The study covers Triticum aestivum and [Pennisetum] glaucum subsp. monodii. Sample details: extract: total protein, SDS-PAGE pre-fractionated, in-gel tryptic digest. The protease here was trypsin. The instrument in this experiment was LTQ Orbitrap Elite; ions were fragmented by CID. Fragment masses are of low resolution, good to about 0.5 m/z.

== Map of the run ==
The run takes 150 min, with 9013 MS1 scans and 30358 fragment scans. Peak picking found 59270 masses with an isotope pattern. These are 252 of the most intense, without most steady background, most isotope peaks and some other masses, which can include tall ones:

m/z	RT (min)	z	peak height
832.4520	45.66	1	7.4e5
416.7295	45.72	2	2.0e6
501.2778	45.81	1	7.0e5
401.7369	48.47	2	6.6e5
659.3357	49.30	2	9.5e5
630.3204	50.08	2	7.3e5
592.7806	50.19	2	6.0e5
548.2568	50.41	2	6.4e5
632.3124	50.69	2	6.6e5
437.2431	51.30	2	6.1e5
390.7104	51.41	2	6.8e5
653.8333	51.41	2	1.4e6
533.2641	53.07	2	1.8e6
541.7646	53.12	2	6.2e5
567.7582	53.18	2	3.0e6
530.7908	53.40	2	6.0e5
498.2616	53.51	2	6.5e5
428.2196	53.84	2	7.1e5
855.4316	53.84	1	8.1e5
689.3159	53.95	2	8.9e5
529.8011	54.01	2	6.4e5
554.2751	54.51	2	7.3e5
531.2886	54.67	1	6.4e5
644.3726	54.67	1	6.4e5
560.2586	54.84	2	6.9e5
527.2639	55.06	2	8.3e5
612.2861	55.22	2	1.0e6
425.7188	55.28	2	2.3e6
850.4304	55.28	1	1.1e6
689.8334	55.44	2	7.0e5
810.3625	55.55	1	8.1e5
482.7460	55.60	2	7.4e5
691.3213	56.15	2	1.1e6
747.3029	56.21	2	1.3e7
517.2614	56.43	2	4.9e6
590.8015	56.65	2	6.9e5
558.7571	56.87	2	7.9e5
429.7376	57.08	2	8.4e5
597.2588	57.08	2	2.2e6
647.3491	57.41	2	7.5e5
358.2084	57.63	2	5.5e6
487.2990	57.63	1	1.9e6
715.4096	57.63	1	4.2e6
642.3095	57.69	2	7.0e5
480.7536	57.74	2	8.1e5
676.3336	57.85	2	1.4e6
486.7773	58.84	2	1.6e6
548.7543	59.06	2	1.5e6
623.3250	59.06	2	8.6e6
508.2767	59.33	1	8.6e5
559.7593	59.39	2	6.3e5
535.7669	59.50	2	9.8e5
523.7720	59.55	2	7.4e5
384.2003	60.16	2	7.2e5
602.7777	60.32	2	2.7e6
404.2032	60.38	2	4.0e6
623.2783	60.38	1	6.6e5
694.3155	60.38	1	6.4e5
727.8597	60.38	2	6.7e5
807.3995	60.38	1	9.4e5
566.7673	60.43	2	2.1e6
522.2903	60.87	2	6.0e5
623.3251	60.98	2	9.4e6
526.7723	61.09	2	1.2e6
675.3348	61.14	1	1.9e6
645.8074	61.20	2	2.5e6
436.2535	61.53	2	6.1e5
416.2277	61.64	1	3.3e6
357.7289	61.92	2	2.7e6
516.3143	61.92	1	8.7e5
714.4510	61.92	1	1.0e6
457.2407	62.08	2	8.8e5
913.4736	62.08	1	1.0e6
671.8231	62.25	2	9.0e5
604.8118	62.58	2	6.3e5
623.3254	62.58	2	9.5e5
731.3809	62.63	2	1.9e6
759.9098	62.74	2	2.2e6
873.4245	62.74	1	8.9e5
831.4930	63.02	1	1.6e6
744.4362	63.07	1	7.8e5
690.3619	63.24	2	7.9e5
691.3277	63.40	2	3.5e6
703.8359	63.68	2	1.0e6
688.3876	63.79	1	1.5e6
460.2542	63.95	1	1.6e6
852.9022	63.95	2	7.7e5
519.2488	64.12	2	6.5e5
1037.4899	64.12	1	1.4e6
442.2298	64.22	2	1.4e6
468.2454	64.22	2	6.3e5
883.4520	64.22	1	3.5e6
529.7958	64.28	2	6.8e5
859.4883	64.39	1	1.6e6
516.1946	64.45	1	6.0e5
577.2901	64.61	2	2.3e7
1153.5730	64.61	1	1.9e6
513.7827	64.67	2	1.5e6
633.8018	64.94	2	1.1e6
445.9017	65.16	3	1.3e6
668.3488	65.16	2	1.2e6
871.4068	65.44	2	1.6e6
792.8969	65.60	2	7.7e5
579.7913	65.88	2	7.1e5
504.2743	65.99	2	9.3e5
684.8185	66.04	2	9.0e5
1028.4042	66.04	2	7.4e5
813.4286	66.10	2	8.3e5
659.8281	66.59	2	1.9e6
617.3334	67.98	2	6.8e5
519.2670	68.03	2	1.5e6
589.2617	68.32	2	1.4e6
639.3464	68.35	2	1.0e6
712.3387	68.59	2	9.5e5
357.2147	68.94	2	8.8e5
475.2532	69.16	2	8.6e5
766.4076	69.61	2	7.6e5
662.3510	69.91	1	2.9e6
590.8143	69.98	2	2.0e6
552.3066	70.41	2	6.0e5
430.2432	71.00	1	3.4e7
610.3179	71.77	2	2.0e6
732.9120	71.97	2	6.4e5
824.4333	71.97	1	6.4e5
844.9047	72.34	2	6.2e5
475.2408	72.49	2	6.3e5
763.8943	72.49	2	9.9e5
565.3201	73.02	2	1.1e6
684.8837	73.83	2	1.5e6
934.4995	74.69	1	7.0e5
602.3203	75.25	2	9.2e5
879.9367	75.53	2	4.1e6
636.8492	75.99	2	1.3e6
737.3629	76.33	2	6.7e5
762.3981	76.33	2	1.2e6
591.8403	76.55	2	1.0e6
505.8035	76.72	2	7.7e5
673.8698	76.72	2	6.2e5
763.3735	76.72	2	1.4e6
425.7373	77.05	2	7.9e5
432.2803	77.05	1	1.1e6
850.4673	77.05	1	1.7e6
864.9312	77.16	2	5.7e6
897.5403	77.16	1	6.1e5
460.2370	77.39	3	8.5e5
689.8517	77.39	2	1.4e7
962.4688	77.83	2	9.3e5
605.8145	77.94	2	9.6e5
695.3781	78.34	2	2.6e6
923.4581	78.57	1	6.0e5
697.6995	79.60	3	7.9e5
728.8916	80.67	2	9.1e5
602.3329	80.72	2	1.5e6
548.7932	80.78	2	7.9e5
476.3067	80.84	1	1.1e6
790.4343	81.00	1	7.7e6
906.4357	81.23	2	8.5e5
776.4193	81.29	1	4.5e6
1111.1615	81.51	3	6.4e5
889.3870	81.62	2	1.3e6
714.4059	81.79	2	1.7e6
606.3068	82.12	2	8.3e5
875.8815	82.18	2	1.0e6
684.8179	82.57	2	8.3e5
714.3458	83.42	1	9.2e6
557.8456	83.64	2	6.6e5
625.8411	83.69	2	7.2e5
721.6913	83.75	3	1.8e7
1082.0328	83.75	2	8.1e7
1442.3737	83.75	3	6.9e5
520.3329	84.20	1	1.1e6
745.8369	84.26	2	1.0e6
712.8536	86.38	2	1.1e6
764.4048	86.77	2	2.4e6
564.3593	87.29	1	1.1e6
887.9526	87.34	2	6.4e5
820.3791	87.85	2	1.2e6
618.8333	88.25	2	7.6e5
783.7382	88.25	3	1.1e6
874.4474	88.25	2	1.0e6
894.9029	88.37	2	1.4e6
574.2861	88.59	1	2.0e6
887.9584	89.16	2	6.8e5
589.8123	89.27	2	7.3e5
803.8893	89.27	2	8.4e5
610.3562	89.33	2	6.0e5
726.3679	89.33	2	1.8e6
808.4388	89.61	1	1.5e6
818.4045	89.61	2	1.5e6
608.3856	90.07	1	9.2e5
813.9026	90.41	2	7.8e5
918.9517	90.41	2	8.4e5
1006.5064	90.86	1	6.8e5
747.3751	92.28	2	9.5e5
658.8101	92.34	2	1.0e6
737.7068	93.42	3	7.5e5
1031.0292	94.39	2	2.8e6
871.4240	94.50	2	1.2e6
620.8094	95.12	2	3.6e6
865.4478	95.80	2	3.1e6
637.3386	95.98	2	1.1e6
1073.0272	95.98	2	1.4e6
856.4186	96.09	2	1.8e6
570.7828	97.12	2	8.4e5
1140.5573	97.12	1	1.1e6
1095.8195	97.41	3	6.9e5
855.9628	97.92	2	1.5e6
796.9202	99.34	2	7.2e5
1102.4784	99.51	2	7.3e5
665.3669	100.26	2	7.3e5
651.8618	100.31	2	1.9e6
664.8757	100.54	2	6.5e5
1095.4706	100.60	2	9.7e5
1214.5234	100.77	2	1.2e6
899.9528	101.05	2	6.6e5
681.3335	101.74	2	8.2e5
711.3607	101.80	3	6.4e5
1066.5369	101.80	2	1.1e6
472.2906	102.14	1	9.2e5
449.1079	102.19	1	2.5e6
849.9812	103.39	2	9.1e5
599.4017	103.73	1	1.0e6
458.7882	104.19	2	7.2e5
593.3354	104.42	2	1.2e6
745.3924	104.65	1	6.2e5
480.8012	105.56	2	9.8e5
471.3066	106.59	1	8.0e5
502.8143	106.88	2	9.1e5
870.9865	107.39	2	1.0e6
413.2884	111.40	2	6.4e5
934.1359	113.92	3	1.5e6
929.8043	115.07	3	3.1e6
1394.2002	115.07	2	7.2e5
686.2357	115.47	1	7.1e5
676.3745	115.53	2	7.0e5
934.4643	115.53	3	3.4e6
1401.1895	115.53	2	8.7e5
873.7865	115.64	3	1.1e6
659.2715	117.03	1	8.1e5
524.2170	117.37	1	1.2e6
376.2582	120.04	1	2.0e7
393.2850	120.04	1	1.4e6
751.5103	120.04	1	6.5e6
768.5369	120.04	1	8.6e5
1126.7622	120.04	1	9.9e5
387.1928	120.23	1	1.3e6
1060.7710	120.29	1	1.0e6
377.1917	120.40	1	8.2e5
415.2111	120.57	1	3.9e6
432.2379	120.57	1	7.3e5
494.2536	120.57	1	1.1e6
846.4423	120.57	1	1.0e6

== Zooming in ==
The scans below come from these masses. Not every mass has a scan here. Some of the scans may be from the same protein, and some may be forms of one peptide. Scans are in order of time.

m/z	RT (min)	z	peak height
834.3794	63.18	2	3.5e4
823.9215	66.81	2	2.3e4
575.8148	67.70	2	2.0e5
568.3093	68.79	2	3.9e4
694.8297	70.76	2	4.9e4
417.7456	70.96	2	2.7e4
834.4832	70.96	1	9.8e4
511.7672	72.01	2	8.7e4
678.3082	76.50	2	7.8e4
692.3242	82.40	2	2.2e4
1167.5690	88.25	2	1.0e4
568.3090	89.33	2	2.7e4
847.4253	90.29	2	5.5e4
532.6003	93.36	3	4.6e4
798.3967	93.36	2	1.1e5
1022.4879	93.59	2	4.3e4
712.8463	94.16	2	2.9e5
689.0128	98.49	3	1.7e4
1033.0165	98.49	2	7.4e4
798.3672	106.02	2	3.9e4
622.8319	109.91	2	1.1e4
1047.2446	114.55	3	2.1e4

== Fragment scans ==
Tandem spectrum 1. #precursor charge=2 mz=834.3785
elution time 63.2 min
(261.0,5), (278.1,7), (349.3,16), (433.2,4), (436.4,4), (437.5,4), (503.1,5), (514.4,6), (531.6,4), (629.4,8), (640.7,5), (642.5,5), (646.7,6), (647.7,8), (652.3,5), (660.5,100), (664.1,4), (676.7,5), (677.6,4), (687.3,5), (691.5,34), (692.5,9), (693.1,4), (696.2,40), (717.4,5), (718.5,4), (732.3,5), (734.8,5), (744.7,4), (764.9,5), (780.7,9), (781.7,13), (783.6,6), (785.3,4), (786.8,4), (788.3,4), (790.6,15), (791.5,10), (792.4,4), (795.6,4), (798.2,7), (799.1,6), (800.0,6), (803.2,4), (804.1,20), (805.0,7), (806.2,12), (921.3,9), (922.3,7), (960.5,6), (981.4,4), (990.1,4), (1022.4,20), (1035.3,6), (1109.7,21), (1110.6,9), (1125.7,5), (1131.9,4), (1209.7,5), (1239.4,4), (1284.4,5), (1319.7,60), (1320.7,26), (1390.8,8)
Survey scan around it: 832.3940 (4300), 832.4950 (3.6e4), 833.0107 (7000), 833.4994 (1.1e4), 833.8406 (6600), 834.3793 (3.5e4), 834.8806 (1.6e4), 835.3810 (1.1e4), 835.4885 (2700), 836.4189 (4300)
Peaks accounted for: 436.4: y4 | 691.5: y7 +PSA | 806.2: y8 +D | 921.3: y9 +D | 1022.4: y10 +T | 1109.7: y11 +S | 1319.7: y13 +PL | 660.5: y13 2+ | 1390.8: y14 +A | 696.2: y14 2+ | 278.1: b2 +NY | 788.3: y8-H2O | 629.4: b6-NH3 | 960.5: b9-NH3 | 349.3: y3 or b3 | 692.5: y7 iso1 | 922.3: y9 iso1 | 1110.6: y11 iso1 | 1320.7: y13 iso1
Putative peptide: NYAPLSTDDPSASSSR
Probability correct: 0.99
Not ruled out: n/a
From: t-SNARE coiled-coil homology domain-containing protein (CFC21_095464, A0A9R1MXK7, Triticum aestivum)

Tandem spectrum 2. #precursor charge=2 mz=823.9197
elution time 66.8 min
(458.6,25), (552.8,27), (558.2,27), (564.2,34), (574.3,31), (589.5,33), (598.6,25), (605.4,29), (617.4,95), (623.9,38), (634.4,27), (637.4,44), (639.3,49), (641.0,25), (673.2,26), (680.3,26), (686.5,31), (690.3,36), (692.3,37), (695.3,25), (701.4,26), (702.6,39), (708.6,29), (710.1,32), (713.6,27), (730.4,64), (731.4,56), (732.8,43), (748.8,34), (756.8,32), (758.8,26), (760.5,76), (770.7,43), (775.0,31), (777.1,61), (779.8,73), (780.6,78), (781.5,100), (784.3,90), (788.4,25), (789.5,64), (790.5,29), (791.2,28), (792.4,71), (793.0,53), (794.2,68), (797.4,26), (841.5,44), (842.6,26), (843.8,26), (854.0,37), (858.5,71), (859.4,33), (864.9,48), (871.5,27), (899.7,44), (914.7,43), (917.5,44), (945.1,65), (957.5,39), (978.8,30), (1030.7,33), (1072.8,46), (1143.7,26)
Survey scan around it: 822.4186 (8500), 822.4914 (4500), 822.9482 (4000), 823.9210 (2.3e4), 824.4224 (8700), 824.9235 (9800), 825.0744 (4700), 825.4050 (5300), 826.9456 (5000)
Peaks accounted for: 617.4: y5 | 730.4: y6 +I | 858.5: y7 +Q | 957.5: y8 +V | 1143.7: y10 +AD | 690.3: b7 | 789.5: b8 +V | 917.5: b9 +Q | 790.5: b8 iso1 | 859.4: y7 iso1
Putative peptide: LTSSDADVQIEAAK(carb)R
Probability correct: 0.90
Not ruled out: n/a
From: Proline iminopeptidase (LOC123062853, A0A3B5Y450, Triticum aestivum)

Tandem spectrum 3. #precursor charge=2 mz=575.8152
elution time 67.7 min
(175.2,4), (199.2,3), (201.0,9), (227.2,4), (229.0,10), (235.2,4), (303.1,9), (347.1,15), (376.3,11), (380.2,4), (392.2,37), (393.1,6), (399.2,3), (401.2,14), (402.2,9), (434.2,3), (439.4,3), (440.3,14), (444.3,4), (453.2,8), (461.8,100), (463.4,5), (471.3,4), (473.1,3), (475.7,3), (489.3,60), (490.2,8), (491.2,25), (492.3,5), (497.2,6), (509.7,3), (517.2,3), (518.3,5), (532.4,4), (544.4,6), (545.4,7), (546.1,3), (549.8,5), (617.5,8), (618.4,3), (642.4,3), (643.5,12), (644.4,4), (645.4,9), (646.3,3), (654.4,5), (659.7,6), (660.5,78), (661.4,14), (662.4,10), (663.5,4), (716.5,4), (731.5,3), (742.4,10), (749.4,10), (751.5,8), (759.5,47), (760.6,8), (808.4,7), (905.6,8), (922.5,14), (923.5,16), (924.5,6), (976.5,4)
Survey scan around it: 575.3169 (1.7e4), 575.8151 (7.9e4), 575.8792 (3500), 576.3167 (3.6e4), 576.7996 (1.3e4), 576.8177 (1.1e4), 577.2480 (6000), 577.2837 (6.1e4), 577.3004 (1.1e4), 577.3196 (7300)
Peaks accounted for: 175.2: y1 +R | 303.1: y2 +Q | 402.2: y3 +V | 489.3: y4 +S | 660.5: y5 +K(carb) | 759.5: y6 +V | 380.2: y6 2+ | 922.5: y7 +Y | 461.8: y7 2+ | 518.3: y8 2+ +L | 229.0: b2 +DL | 392.2: b3 +Y | 491.2: b4 +V | 662.4: b5 +K(carb) | 749.4: b6 +S | 976.5: b8 +VQ | 471.3: y4-H2O | 642.4: y5-H2O | 742.4: y6-NH3 | 645.4: b5-NH3 | 201.0: a2 | 393.1: b3 iso1 | 490.2: y4 iso1 | 492.3: b4 iso1 | 646.3: b5-NH3 iso1 | 661.4: y5 iso1 | 663.5: b5 iso1 | 760.6: y6 iso1
Putative peptide: DLYVK(carb)SVQR
Probability correct: 0.90
Not ruled out: n/a
From: Tr-type G domain-containing protein (CFC21_074678, A0A9R1HP51, Triticum aestivum)

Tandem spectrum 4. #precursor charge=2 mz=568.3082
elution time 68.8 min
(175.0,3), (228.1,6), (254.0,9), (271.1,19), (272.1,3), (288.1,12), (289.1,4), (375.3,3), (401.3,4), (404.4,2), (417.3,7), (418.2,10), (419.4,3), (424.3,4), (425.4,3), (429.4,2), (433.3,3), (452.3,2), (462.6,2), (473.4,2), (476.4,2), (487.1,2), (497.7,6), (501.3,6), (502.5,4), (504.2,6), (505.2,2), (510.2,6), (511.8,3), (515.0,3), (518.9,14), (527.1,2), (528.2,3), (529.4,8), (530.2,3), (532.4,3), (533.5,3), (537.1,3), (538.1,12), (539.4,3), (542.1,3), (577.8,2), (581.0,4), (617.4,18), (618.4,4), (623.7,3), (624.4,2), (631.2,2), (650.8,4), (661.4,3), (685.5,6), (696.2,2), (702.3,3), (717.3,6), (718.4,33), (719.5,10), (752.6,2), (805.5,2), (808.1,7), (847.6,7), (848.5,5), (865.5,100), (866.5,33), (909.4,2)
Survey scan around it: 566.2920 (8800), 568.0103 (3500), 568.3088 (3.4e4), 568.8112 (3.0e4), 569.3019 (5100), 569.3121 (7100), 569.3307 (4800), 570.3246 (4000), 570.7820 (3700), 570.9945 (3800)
Peaks accounted for: 288.1: y2 +LR | 417.3: y3 +E | 617.4: y5 +AE | 718.4: y6 +T | 865.5: y7 +F | 518.9: y8 2+ +K(carb) | 271.1: b2 +VK(carb) | 418.2: b3 +F | 528.2: y4-H2O | 529.4: y4-NH3 | 254.0: b2-NH3 | 401.3: b3-NH3 | 501.3: b4-H2O | 702.3: b6-NH3 | 419.4: b3 iso1 | 530.2: y4-NH3 iso1 | 618.4: y5 iso1 | 866.5: y7 iso1
Putative peptide: VK(carb)FTAEELR
Probability correct: 0.80
Not ruled out: (carb)-VKFTAEELR (confidence 0.05)
Localization is not certain.
From: Tr-type G domain-containing protein (CFC21_074678, A0A9R1HP51, Triticum aestivum)

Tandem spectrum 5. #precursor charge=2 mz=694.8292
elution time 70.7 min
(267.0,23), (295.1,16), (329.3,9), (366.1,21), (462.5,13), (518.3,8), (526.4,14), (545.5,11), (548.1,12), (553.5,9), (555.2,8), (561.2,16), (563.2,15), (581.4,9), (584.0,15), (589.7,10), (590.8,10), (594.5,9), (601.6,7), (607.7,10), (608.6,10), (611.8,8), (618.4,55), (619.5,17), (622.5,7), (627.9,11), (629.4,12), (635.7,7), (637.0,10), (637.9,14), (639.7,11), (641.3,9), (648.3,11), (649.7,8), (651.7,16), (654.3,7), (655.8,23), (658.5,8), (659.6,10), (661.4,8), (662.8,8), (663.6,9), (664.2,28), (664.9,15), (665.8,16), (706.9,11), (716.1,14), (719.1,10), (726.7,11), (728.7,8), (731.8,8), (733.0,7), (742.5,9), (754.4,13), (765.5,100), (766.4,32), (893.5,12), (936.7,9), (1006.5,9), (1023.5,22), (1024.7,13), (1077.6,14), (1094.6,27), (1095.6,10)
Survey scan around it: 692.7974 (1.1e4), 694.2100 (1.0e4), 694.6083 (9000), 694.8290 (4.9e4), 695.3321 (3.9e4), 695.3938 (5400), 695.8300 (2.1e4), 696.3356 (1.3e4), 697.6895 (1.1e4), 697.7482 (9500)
Peaks accounted for: 561.2: y5 | 618.4: y6 +G | 765.5: y7 +F | 936.7: y8 +K(carb) | 1023.5: y9 +S | 1094.6: y10 +A | 548.1: y10 2+ | 629.4: y11 2+ +Y | 295.1: b2 +MY | 366.1: b3 +A | 754.4: b6-NH3 | 267.0: a2 | 619.5: y6 iso1 | 766.4: y7 iso1 | 1024.7: y9 iso1 | 1095.6: y10 iso1
Putative peptide: MYASK(carb)FGVDEAK
Probability correct: 0.85
Not ruled out: n/a
From: Tr-type G domain-containing protein (CFC21_074678, A0A9R1HP51, Triticum aestivum)

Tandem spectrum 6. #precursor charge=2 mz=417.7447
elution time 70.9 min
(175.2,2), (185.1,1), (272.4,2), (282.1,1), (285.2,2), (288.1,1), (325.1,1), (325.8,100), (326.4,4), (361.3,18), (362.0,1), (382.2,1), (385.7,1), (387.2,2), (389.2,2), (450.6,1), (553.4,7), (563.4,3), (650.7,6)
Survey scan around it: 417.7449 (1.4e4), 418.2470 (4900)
Peaks accounted for: 553.4: y5 | 650.7: y6 +P | 325.8: y6 2+ | 563.4: b6 | 361.3: b4-H2O or y7 2+
Putative peptide: (ac)-AAPPAIPR
Probability correct: 0.90
Not ruled out: n/a
From: betaine-aldehyde dehydrogenase (LOC123189460, A0A3B6B0K1, Triticum aestivum)

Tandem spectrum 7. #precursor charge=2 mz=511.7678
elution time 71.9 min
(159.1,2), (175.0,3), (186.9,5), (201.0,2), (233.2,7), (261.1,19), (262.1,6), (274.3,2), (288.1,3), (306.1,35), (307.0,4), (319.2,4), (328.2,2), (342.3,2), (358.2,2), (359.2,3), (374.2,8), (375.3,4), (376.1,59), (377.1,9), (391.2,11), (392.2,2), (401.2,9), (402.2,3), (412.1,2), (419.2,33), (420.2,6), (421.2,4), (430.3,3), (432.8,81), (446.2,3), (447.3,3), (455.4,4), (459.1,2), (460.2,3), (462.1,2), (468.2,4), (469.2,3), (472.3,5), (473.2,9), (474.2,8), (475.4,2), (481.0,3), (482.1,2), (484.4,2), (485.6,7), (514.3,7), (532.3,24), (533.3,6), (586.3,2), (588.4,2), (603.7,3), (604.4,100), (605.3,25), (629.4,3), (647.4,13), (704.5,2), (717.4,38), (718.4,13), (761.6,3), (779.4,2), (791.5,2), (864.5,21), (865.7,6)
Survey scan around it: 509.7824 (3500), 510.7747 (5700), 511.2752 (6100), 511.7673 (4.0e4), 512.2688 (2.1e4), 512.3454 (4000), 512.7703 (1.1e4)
Peaks accounted for: 175.0: y1 +R | 319.2: y3 +GS | 376.1: y4 +G | 604.4: y6 +LD | 717.4: y7 +L | 864.5: y8 +F | 432.8: y8 2+ | 159.1: b2 +SA | 306.1: b3 +F | 419.2: b4 +L | 532.3: b5 +L | 647.4: b6 +D | 358.2: y4-H2O | 473.2: y5-H2O | 586.3: y6-H2O | 288.1: b3-H2O | 401.2: b4-H2O | 514.3: b5-H2O | 629.4: b6-H2O | 391.2: a4 | 377.1: y4 iso1 | 420.2: b4 iso1 | 533.3: b5 iso1 | 605.3: y6 iso1 | 718.4: y7 iso1
Putative peptide: SAFLLDGGSR
Probability correct: 0.99
Not ruled out: n/a
From: betaine-aldehyde dehydrogenase (LOC123189460, A0A3B6B0K1, Triticum aestivum)

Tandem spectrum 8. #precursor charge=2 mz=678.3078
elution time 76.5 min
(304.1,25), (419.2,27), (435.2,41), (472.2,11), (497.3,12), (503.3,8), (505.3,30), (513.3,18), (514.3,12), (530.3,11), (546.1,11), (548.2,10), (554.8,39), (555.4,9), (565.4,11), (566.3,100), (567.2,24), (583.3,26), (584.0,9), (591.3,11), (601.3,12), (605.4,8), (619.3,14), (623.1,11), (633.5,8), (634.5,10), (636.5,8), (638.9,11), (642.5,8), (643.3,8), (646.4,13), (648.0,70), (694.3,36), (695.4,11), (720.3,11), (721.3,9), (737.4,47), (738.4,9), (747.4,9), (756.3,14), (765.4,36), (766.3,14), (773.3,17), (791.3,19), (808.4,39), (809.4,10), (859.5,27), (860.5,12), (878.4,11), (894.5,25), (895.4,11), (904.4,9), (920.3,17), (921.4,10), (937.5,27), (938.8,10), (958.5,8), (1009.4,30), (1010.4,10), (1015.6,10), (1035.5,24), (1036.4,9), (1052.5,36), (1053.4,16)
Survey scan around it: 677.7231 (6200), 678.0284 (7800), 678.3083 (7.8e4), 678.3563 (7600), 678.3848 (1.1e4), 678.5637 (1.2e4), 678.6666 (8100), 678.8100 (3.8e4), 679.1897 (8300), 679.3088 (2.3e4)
Peaks accounted for: none made
Putative peptide: no confident match

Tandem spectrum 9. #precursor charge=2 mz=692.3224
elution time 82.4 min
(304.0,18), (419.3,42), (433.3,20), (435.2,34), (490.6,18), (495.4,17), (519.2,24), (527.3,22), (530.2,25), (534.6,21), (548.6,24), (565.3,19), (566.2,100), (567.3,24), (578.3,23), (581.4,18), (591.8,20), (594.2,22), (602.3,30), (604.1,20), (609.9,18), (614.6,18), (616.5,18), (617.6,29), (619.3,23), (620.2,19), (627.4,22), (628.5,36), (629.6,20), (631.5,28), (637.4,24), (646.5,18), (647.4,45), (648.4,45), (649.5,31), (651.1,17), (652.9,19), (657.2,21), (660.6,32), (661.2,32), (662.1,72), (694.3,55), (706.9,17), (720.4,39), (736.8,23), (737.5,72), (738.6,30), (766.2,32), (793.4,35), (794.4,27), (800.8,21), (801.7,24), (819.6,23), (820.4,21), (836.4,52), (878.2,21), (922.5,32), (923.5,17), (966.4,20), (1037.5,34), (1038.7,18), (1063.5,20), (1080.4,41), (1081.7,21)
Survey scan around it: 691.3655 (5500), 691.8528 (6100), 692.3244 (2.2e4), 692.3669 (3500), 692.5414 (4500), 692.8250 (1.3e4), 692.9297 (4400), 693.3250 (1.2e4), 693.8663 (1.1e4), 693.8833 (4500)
Peaks accounted for: 435.2: y3 +MER | 566.2: y4 +M | 737.5: y5 +K(carb) | 836.4: y6 +V | 1080.4: y8 +DE | 419.3: b4 | 647.4: b6 +EV | 530.2: b5-H2O | 304.0: y2 or b3 | 1063.5: b9-NH3 or y8-NH3 | 567.3: y4 iso1 | 738.6: y5 iso1
Putative peptide: FGVDEVK(carb)MMER
Probability correct: 0.90
Not ruled out: n/a
From: a variant or close relative of Tr-type G domain-containing protein (CFC21_074678, A0A9R1HP51, Triticum aestivum)

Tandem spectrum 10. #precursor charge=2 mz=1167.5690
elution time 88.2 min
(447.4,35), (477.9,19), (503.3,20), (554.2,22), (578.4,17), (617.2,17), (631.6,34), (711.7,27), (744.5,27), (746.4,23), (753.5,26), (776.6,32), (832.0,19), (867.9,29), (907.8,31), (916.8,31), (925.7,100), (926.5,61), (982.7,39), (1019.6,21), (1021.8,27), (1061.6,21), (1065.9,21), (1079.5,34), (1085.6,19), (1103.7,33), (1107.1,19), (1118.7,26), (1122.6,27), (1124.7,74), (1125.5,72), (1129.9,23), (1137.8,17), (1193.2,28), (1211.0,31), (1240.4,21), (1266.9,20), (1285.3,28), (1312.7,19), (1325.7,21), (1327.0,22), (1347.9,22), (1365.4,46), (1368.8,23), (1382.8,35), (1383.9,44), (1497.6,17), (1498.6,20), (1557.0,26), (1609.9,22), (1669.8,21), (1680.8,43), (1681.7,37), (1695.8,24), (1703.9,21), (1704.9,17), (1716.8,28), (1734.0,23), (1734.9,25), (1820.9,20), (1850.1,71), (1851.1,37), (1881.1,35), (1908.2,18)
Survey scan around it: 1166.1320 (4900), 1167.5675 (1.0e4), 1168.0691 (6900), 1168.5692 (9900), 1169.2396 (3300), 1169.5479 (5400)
Peaks accounted for: none made
Putative peptide: no reliable match

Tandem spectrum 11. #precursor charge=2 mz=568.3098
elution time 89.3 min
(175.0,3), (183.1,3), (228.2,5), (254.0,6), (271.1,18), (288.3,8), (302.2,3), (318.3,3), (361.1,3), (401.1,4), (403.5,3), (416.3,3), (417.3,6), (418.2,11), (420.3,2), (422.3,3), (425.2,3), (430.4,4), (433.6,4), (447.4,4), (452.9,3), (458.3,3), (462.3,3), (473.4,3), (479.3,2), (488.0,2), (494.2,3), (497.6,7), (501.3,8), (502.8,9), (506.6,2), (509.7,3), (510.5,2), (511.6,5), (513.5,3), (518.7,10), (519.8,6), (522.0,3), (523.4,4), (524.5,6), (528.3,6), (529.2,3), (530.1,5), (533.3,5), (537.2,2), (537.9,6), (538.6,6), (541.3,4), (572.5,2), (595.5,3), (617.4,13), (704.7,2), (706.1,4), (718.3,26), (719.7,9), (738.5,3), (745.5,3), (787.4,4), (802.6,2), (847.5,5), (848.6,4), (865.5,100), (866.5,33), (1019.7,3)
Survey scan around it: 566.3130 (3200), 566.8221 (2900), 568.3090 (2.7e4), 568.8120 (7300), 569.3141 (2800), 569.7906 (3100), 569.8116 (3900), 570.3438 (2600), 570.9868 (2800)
Peaks accounted for: 288.3: y2 +LR | 417.3: y3 +E | 617.4: y5 +AE | 718.3: y6 +T | 865.5: y7 +F | 518.7: y8 2+ +K(carb) | 271.1: b2 +VK(carb) | 418.2: b3 +F | 528.3: y4-H2O | 847.5: y7-H2O | 501.3: b4-H2O | 866.5: y7 iso1
Putative peptide: VK(carb)FTAEELR
Probability correct: 0.90
Not ruled out: n/a
From: Tr-type G domain-containing protein (CFC21_074678, A0A9R1HP51, Triticum aestivum)

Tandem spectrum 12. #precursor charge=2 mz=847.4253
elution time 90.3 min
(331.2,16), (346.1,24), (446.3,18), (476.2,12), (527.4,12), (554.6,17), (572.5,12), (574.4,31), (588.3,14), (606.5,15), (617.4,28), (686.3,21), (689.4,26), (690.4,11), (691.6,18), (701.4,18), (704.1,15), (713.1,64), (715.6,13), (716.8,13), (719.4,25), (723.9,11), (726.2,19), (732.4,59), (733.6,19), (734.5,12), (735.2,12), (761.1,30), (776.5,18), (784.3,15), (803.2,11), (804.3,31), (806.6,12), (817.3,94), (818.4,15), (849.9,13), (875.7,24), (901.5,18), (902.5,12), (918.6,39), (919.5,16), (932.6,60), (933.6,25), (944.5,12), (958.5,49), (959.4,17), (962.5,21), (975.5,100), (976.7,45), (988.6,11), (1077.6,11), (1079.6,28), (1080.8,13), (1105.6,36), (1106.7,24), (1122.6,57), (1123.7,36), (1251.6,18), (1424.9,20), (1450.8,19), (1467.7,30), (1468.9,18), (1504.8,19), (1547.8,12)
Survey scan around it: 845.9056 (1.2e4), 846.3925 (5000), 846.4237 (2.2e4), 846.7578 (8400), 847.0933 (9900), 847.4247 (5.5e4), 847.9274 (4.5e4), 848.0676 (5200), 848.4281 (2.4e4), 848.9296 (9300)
Peaks accounted for: 331.2: y3 +LAK | 446.3: y4 +D | 617.4: y5 +K(carb) | 732.4: y6 +D | 918.6: y7 +W | 975.5: y8 +G | 1122.6: y9 +F | 1251.6: y10 +E | 1467.7: y12 +SE | 572.5: b5 | 719.4: b6 +F | 776.5: b7 +G | 962.5: b8 +W | 1077.6: b9 +D | 1547.8: b13 | 1105.6: y9-NH3 | 701.4: b6-H2O | 944.5: b8-H2O | 733.6: y6 iso1 | 919.5: y7 iso1 | 976.7: y8 iso1 | 1106.7: y9-NH3 iso1 | 1123.7: y9 iso1 | 1468.9: y12 iso1
Putative peptide: ILSEEFGWDK(carb)DLAK
Probability correct: 0.90
Not ruled out: n/a
From: Tr-type G domain-containing protein (CFC21_074678, A0A9R1HP51, Triticum aestivum)

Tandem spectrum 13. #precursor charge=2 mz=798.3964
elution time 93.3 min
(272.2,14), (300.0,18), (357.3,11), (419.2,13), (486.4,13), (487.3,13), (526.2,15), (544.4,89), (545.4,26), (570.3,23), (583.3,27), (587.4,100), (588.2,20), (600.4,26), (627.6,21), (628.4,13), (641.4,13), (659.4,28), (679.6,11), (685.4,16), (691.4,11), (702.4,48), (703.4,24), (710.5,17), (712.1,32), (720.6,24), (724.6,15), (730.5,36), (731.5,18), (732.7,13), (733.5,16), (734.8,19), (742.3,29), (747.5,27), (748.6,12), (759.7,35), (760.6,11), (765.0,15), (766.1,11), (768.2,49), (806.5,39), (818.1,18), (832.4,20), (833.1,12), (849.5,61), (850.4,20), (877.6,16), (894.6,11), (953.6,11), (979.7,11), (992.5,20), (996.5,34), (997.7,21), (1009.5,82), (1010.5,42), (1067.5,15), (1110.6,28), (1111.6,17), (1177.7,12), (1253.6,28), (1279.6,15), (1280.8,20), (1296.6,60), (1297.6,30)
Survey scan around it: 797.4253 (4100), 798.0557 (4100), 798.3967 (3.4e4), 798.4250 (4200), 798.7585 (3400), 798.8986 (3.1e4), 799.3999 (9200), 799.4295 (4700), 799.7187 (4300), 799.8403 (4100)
Peaks accounted for: 419.2: y3 +TK(carb)K | 587.4: y5 +PA | 702.4: y6 +D | 849.5: y7 +F | 996.5: y8 +F | 1110.6: y9 +N | 1296.6: y11 +GE | 357.3: b3 +LWG | 486.4: b4 +E | 600.4: b5 +N | 1009.5: b8 +FFD | 1177.7: b10 +PA | 570.3: y5-NH3 | 685.4: y6-NH3 | 1279.6: y11-NH3 | 583.3: b5-NH3 | 992.5: b8-NH3 | 272.2: a2 | 588.2: y5 iso1 | 703.4: y6 iso1 | 850.4: y7 iso1 | 997.7: y8 iso1 | 1010.5: b8 iso1 | 1111.6: y9 iso1 | 1297.6: y11 iso1
Putative peptide: LWGENFFDPATK(carb)K
Probability correct: 0.90
Not ruled out: n/a
From: Tr-type G domain-containing protein (CFC21_074678, A0A9R1HP51, Triticum aestivum)

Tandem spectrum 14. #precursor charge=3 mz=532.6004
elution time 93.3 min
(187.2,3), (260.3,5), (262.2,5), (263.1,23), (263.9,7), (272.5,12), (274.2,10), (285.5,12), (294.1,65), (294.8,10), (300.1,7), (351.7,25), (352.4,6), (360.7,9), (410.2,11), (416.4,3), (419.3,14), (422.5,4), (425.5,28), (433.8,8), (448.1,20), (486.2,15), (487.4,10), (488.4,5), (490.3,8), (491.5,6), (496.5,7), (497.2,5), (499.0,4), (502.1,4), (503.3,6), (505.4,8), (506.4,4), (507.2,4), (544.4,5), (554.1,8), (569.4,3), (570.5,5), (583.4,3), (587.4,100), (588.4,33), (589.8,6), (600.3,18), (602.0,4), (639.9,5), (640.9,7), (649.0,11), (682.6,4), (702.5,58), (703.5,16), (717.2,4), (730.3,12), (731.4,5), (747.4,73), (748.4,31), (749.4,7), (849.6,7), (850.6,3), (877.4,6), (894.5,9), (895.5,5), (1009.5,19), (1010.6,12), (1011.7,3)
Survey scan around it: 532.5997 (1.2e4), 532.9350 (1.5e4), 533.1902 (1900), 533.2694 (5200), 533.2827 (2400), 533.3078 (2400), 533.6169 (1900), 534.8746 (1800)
The same neutral mass as scan 13, in a different charge state and at about the same time. Shared peaks include scan 13's b4, b5, b8, y3, y5, y6 and y7.
Peaks accounted for: 419.3: y3 +TK(carb)K | 490.3: y4 +A | 587.4: y5 +P | 294.1: y5 2+ | 702.5: y6 +D | 351.7: y6 2+ | 849.6: y7 +F | 425.5: y7 2+ | 499.0: y8 2+ +F | 649.0: y11 2+ +GEN | 300.1: b2 +LW | 486.2: b4 +GE | 600.3: b5 +N | 747.4: b6 +F | 894.5: b7 +F | 448.1: b7 2+ | 1009.5: b8 +D | 505.4: b8 2+ | 569.4: y5-H2O | 730.3: b6-NH3 | 877.4: b7-NH3 | 588.4: y5 iso1 | 703.5: y6 iso1 | 731.4: b6-NH3 iso1 | 748.4: b6 iso1 | 850.6: y7 iso1 | 895.5: b7 iso1 | 1010.6: b8 iso1
Putative peptide: LWGENFFDPATK(carb)K
Probability correct: 0.85
Not ruled out: n/a
From: Tr-type G domain-containing protein (CFC21_074678, A0A9R1HP51, Triticum aestivum)

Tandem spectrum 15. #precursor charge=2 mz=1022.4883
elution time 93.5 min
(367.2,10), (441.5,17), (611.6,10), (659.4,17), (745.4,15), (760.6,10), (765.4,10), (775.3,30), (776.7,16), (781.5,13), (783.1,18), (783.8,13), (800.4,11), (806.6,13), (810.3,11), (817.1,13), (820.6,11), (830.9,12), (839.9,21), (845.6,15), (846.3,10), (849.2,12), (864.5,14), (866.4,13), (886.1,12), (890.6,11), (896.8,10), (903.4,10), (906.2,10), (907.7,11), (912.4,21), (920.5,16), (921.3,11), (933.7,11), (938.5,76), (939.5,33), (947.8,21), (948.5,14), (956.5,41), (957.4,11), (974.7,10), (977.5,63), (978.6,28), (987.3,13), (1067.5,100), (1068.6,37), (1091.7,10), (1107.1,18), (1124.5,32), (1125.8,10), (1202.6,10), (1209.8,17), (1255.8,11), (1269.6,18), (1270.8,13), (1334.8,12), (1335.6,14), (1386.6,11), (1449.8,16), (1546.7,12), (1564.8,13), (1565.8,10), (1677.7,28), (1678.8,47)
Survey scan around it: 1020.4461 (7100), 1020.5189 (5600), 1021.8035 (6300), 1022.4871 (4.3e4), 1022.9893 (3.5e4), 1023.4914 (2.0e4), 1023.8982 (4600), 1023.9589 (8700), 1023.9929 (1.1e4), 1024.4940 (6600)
Peaks accounted for: 367.2: y3 +YAN | 977.5: y9 | 1269.6: y11 +YE | 775.3: b6 | 938.5: b7 +Y | 1067.5: b8 +E | 1124.5: b9 +G | 1334.8: b11 +PL | 1449.8: b12 +D | 1564.8: b13 +D | 783.1: b13 2+ | 1677.7: b14 +I | 956.5: b16 2+ +YA | 903.4: y8-NH3 | 1546.7: b13-H2O | 920.5: y8 or b7-H2O | 939.5: b7 iso1 | 978.6: y9 iso1 | 1068.6: b8 iso1 | 1565.8: b13 iso1
Putative peptide: YRVENLYEGPLDDIYAN
Probability correct: 0.99
Not ruled out: n/a
From: Tr-type G domain-containing protein (CFC21_074678, A0A9R1HP51, Triticum aestivum)

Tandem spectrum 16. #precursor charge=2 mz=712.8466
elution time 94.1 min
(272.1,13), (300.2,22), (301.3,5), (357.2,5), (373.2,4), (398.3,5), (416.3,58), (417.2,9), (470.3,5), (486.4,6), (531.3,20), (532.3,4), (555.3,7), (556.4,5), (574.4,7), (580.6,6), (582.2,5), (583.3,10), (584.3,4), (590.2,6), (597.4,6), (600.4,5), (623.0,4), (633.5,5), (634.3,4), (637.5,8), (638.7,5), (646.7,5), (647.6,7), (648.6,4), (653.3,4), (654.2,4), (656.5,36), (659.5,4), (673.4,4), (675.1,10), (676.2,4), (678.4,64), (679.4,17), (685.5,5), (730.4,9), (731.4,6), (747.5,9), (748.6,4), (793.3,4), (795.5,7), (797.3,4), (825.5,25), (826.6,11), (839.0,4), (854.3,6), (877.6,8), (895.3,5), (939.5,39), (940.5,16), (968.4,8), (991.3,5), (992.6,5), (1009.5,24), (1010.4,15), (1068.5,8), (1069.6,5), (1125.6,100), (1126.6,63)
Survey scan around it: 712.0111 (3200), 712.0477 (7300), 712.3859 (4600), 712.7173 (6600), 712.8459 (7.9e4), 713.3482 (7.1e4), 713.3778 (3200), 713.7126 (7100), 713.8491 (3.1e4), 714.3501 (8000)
Relative to scan 13, this peptide measures about 171.10 Da lighter. Recurring here: that scan's b3, b4, b5 and b8. Shifted by that mass: that scan's y5 to 416.3 (y4 here), y6 to 531.3 (y5 here), y7 to 678.4 (y6 here), y8 to 825.5 (y7 here), y9 to 939.5 (y8 here).
Peaks accounted for: 416.3: y4 | 531.3: y5 +D | 678.4: y6 +F | 825.5: y7 +F | 939.5: y8 +N | 470.3: y8 2+ | 1068.5: y9 +E | 1125.6: y10 +G | 656.5: y11 2+ +W | 300.2: b2 +LW | 357.2: b3 +G | 486.4: b4 +E | 600.4: b5 +N | 747.5: b6 +F | 1009.5: b8 +FD | 398.3: y4-H2O | 582.2: b5-H2O | 583.3: b5-NH3 | 730.4: b6-NH3 | 272.1: a2 | 417.2: y4 iso1 | 532.3: y5 iso1 | 584.3: b5-NH3 iso1 | 679.4: y6 iso1 | 731.4: b6-NH3 iso1 | 748.6: b6 iso1 | 826.6: y7 iso1 | 940.5: y8 iso1 | 1010.4: b8 iso1 | 1069.6: y9 iso1 | 1126.6: y10 iso1
Putative peptide: LWGENFFDPATK
Probability correct: 0.99
Not ruled out: n/a
From: Tr-type G domain-containing protein (CFC21_074678, A0A9R1HP51, Triticum aestivum)

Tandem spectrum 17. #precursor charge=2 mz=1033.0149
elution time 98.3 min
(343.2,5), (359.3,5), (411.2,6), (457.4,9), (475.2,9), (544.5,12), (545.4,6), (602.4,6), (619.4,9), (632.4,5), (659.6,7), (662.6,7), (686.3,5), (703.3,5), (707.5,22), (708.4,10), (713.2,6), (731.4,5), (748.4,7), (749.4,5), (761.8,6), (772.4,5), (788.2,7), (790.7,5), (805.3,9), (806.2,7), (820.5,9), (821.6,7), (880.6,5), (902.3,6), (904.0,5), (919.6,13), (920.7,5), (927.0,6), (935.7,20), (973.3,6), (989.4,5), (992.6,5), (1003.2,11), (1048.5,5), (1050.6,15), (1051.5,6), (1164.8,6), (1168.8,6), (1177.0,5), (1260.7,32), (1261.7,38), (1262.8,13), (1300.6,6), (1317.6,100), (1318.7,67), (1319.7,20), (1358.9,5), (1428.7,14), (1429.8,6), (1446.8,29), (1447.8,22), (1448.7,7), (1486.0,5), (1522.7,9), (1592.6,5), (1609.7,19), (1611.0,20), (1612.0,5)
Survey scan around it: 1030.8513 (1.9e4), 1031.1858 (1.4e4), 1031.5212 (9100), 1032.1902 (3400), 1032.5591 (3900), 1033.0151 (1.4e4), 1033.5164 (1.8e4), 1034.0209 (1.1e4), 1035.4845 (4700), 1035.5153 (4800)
Peaks accounted for: 359.3: y3 +AIR | 544.5: y5 +AN | 707.5: y6 +Y | 820.5: y7 +I | 935.7: y8 +D | 1050.6: y9 +D | 1260.7: y11 +PL | 1317.6: y12 +G | 659.6: y12 2+ | 1446.8: y13 +E | 1609.7: y14 +Y | 343.2: b3 +VEN | 619.4: b5 +LY | 748.4: b6 +E | 805.3: b7 +G | 902.3: b8 +P | 1358.9: b12 | 1300.6: y12-NH3 | 1428.7: y13-H2O | 602.4: b5-NH3 | 731.4: b6-NH3 | 545.4: y5 iso1 | 708.4: y6 iso1 | 1051.5: y9 iso1 | 1318.7: y12 iso1 | 1447.8: y13 iso1
Putative peptide: VENLYEGPLDDIYANAIR
Probability correct: 0.99
Not ruled out: n/a
From: Tr-type G domain-containing protein (CFC21_074678, A0A9R1HP51, Triticum aestivum)

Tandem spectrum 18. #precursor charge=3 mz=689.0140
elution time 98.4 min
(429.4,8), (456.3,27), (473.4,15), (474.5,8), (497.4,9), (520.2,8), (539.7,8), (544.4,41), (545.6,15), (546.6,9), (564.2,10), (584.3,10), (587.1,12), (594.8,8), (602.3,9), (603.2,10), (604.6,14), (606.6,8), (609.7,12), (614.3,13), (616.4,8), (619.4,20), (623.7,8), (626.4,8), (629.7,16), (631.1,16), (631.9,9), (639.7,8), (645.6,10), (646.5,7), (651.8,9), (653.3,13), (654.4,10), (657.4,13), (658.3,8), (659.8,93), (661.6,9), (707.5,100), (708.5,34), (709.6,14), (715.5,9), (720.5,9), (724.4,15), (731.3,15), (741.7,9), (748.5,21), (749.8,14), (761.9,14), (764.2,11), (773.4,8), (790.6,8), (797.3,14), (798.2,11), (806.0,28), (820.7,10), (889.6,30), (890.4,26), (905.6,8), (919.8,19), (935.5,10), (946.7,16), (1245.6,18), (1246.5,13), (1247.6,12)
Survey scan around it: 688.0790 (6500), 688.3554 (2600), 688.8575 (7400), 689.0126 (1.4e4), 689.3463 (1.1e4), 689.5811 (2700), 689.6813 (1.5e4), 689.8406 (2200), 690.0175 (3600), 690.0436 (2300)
Same neutral mass as scan 17, in a different charge state and at about the same time. Shared peaks include scan 17's b5, b6, y5, y6, y8 and y12 2+.
Peaks accounted for: 473.4: y4 | 544.4: y5 +A | 707.5: y6 +Y | 935.5: y8 +DI | 631.1: y11 2+ +PLD | 659.8: y12 2+ +G | 619.4: b5 | 748.5: b6 +E | 1245.6: b11 | 889.6: b16 2+ | 545.6: y5 iso1 | 708.5: y6 iso1 | 1246.5: b11 iso1
Putative peptide: VENLYEGPLDDIYANAIR
Probability correct: 0.99
Not ruled out: n/a
From: Tr-type G domain-containing protein (CFC21_074678, A0A9R1HP51, Triticum aestivum)

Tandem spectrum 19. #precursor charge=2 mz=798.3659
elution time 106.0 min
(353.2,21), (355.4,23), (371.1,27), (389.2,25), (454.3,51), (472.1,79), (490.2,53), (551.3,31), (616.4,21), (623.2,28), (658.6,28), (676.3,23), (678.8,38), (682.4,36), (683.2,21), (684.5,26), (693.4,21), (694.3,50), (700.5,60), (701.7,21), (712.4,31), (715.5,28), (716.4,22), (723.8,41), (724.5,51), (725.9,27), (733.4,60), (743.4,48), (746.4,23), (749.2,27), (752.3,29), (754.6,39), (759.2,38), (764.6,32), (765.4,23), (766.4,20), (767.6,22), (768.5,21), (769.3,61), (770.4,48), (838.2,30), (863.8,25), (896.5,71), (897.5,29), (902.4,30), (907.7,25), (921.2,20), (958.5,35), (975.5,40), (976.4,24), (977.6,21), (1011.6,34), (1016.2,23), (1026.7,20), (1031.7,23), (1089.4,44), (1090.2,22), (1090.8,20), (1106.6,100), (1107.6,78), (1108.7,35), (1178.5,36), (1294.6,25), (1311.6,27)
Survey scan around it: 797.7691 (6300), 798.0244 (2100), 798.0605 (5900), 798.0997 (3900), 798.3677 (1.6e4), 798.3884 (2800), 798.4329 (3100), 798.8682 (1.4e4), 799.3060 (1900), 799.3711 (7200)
Peaks accounted for: 694.3: y5 | 896.5: y7 +SD | 1106.6: y9 +PL | 389.2: b3 +EQM | 490.2: b4 +T | 700.5: b6 +PL | 902.4: b8 +SD | 1178.5: b10 +FE | 676.3: y5-H2O | 371.1: b3-H2O | 682.4: b6-H2O | 701.7: b6 iso1 | 897.5: y7 iso1 | 1107.6: y9 iso1
Putative peptide: EQMTPLSDFEDK(carb)L
Probability correct: 0.60
Not ruled out: n/a
From: Tr-type G domain-containing protein (CFC21_074678, A0A9R1HP51, Triticum aestivum), if the peptide is right

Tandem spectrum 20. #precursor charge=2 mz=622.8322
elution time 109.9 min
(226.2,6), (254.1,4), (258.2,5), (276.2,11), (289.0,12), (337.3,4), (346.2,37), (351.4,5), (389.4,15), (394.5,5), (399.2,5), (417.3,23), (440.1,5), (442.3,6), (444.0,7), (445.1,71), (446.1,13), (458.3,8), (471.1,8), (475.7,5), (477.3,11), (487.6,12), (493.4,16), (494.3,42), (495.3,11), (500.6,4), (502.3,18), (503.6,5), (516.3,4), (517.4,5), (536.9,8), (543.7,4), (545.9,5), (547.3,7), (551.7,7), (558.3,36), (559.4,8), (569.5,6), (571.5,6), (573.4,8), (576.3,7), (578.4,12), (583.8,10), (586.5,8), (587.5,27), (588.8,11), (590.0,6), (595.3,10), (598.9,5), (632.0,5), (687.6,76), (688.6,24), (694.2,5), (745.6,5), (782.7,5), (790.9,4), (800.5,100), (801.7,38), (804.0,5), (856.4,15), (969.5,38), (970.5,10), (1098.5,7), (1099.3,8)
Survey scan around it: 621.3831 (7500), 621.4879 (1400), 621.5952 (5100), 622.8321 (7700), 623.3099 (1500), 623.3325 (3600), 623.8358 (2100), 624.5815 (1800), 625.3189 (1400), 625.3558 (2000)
Peaks accounted for: 276.2: y2 +EK | 389.4: y3 +L | 502.3: y4 +I | 687.6: y6 +GQ | 800.5: y7 +I | 289.0: b2 +(ac)-MD | 346.2: b3 +G | 445.1: b4 +V | 558.3: b5 +I | 856.4: b8 +GQI | 969.5: b9 +L | 1098.5: b10 +E | 258.2: y2-H2O | 417.3: a4 | 446.1: b4 iso1 | 559.4: b5 iso1 | 688.6: y6 iso1 | 801.7: y7 iso1 | 970.5: b9 iso1
Putative peptide: (ac)-MDGVIGQILEK
Probability correct: 0.99
Not ruled out: n/a
From: Thioredoxin domain-containing protein (CFC21_049117, A0A9R1G2M5, Triticum aestivum)

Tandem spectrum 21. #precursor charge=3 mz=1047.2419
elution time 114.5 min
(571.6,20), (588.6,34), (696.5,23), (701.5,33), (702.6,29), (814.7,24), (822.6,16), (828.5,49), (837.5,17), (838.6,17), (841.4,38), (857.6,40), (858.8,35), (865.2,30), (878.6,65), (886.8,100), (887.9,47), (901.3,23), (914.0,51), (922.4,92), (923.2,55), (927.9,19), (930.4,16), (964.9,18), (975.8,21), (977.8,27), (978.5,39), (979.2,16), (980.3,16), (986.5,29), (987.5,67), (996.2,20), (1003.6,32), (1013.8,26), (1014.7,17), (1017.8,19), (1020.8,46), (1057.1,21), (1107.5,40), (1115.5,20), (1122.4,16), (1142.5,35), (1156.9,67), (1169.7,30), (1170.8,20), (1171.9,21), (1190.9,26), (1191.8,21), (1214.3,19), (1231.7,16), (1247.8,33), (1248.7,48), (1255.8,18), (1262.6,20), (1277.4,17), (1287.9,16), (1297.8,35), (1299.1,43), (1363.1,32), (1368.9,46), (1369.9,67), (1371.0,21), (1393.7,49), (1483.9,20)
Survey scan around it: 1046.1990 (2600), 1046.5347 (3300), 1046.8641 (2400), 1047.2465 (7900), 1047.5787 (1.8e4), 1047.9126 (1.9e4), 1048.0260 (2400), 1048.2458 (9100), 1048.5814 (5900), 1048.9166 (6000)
Peaks accounted for: 588.6: y4 | 701.5: y5 +L | 857.6: y7 +GV | 1020.8: y8 +Y | 1190.9: y10 +GI | 1247.8: y11 +G | 886.8: y16 2+ | 922.4: y17 2+ +A | 986.5: y18 2+ +Q | 1107.5: y20 2+ +EI | 1156.9: y21 2+ +V | 828.5: b7 | 1169.7: b10 +VEI | 1297.8: b11 +Q | 1368.9: b12 +A | 975.8: b18 2+ | 1142.5: b21 2+ +GIY | 1191.8: y10 iso1
Putative peptide: LLEPVYLVEIQAPENALGGIYGVLNQK(carb)R
Probability correct: 0.35
Not ruled out: n/a
From: Tr-type G domain-containing protein (CFC21_074678, A0A9R1HP51, Triticum aestivum), if the peptide is right

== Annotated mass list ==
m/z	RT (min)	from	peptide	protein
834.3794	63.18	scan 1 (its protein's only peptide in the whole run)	NYAPLSTDDPSASSSR	t-SNARE coiled-coil homology domain-containing protein (A0A9R1MXK7) (rests on one peptide)
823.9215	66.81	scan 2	LTSSDADVQIEAAK(carb)R	Proline iminopeptidase (A0A3B5Y450)
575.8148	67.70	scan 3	DLYVK(carb)SVQR	Tr-type G domain-containing protein (A0A9R1HP51)
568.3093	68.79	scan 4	VK(carb)FTAEELR (site uncertain)	Tr-type G domain-containing protein (A0A9R1HP51)
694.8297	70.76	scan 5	MYASK(carb)FGVDEAK	Tr-type G domain-containing protein (A0A9R1HP51)
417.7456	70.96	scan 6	(ac)-AAPPAIPR	betaine-aldehyde dehydrogenase (A0A3B6B0K1)
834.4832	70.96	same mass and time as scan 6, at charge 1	(ac)-AAPPAIPR	betaine-aldehyde dehydrogenase (A0A3B6B0K1)
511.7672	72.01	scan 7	SAFLLDGGSR	betaine-aldehyde dehydrogenase (A0A3B6B0K1)
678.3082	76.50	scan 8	unknown	-
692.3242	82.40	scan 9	FGVDEVK(carb)MMER	a variant or close relative of Tr-type G domain-containing protein (A0A9R1HP51)
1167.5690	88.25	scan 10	unknown	-
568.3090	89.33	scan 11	VK(carb)FTAEELR	Tr-type G domain-containing protein (A0A9R1HP51)
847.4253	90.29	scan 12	ILSEEFGWDK(carb)DLAK	Tr-type G domain-containing protein (A0A9R1HP51)
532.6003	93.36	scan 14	LWGENFFDPATK(carb)K	Tr-type G domain-containing protein (A0A9R1HP51)
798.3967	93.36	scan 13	LWGENFFDPATK(carb)K	Tr-type G domain-containing protein (A0A9R1HP51)
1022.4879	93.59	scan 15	YRVENLYEGPLDDIYAN	Tr-type G domain-containing protein (A0A9R1HP51)
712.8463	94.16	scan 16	LWGENFFDPATK	Tr-type G domain-containing protein (A0A9R1HP51)
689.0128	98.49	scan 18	VENLYEGPLDDIYANAIR	Tr-type G domain-containing protein (A0A9R1HP51)
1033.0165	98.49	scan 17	VENLYEGPLDDIYANAIR	Tr-type G domain-containing protein (A0A9R1HP51)
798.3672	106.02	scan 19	EQMTPLSDFEDK(carb)L (uncertain)	Tr-type G domain-containing protein (A0A9R1HP51), if the peptide is right
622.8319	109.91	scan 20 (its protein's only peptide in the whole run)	(ac)-MDGVIGQILEK	Thioredoxin domain-containing protein (A0A9R1G2M5) (rests on one peptide)
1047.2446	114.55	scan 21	LLEPVYLVEIQAPENALGGIYGVLNQK(carb)R (only a guess)	Tr-type G domain-containing protein (A0A9R1HP51), if the peptide is right

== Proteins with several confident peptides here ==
- Scans 3, 4, 5, 9, 11, 12, 13, 14, 15, 16, 17 and 18: 9 peptides of Tr-type G domain-containing protein (CFC21_074678, A0A9R1HP51, Triticum aestivum) or of its close relatives. Scans 19 and 21 may belong here too.
- Scans 6 and 7: 2 peptides of betaine-aldehyde dehydrogenase (LOC123189460, A0A3B6B0K1, Triticum aestivum). These scans cover residues 2-9 and 58-67 of its 544 residues.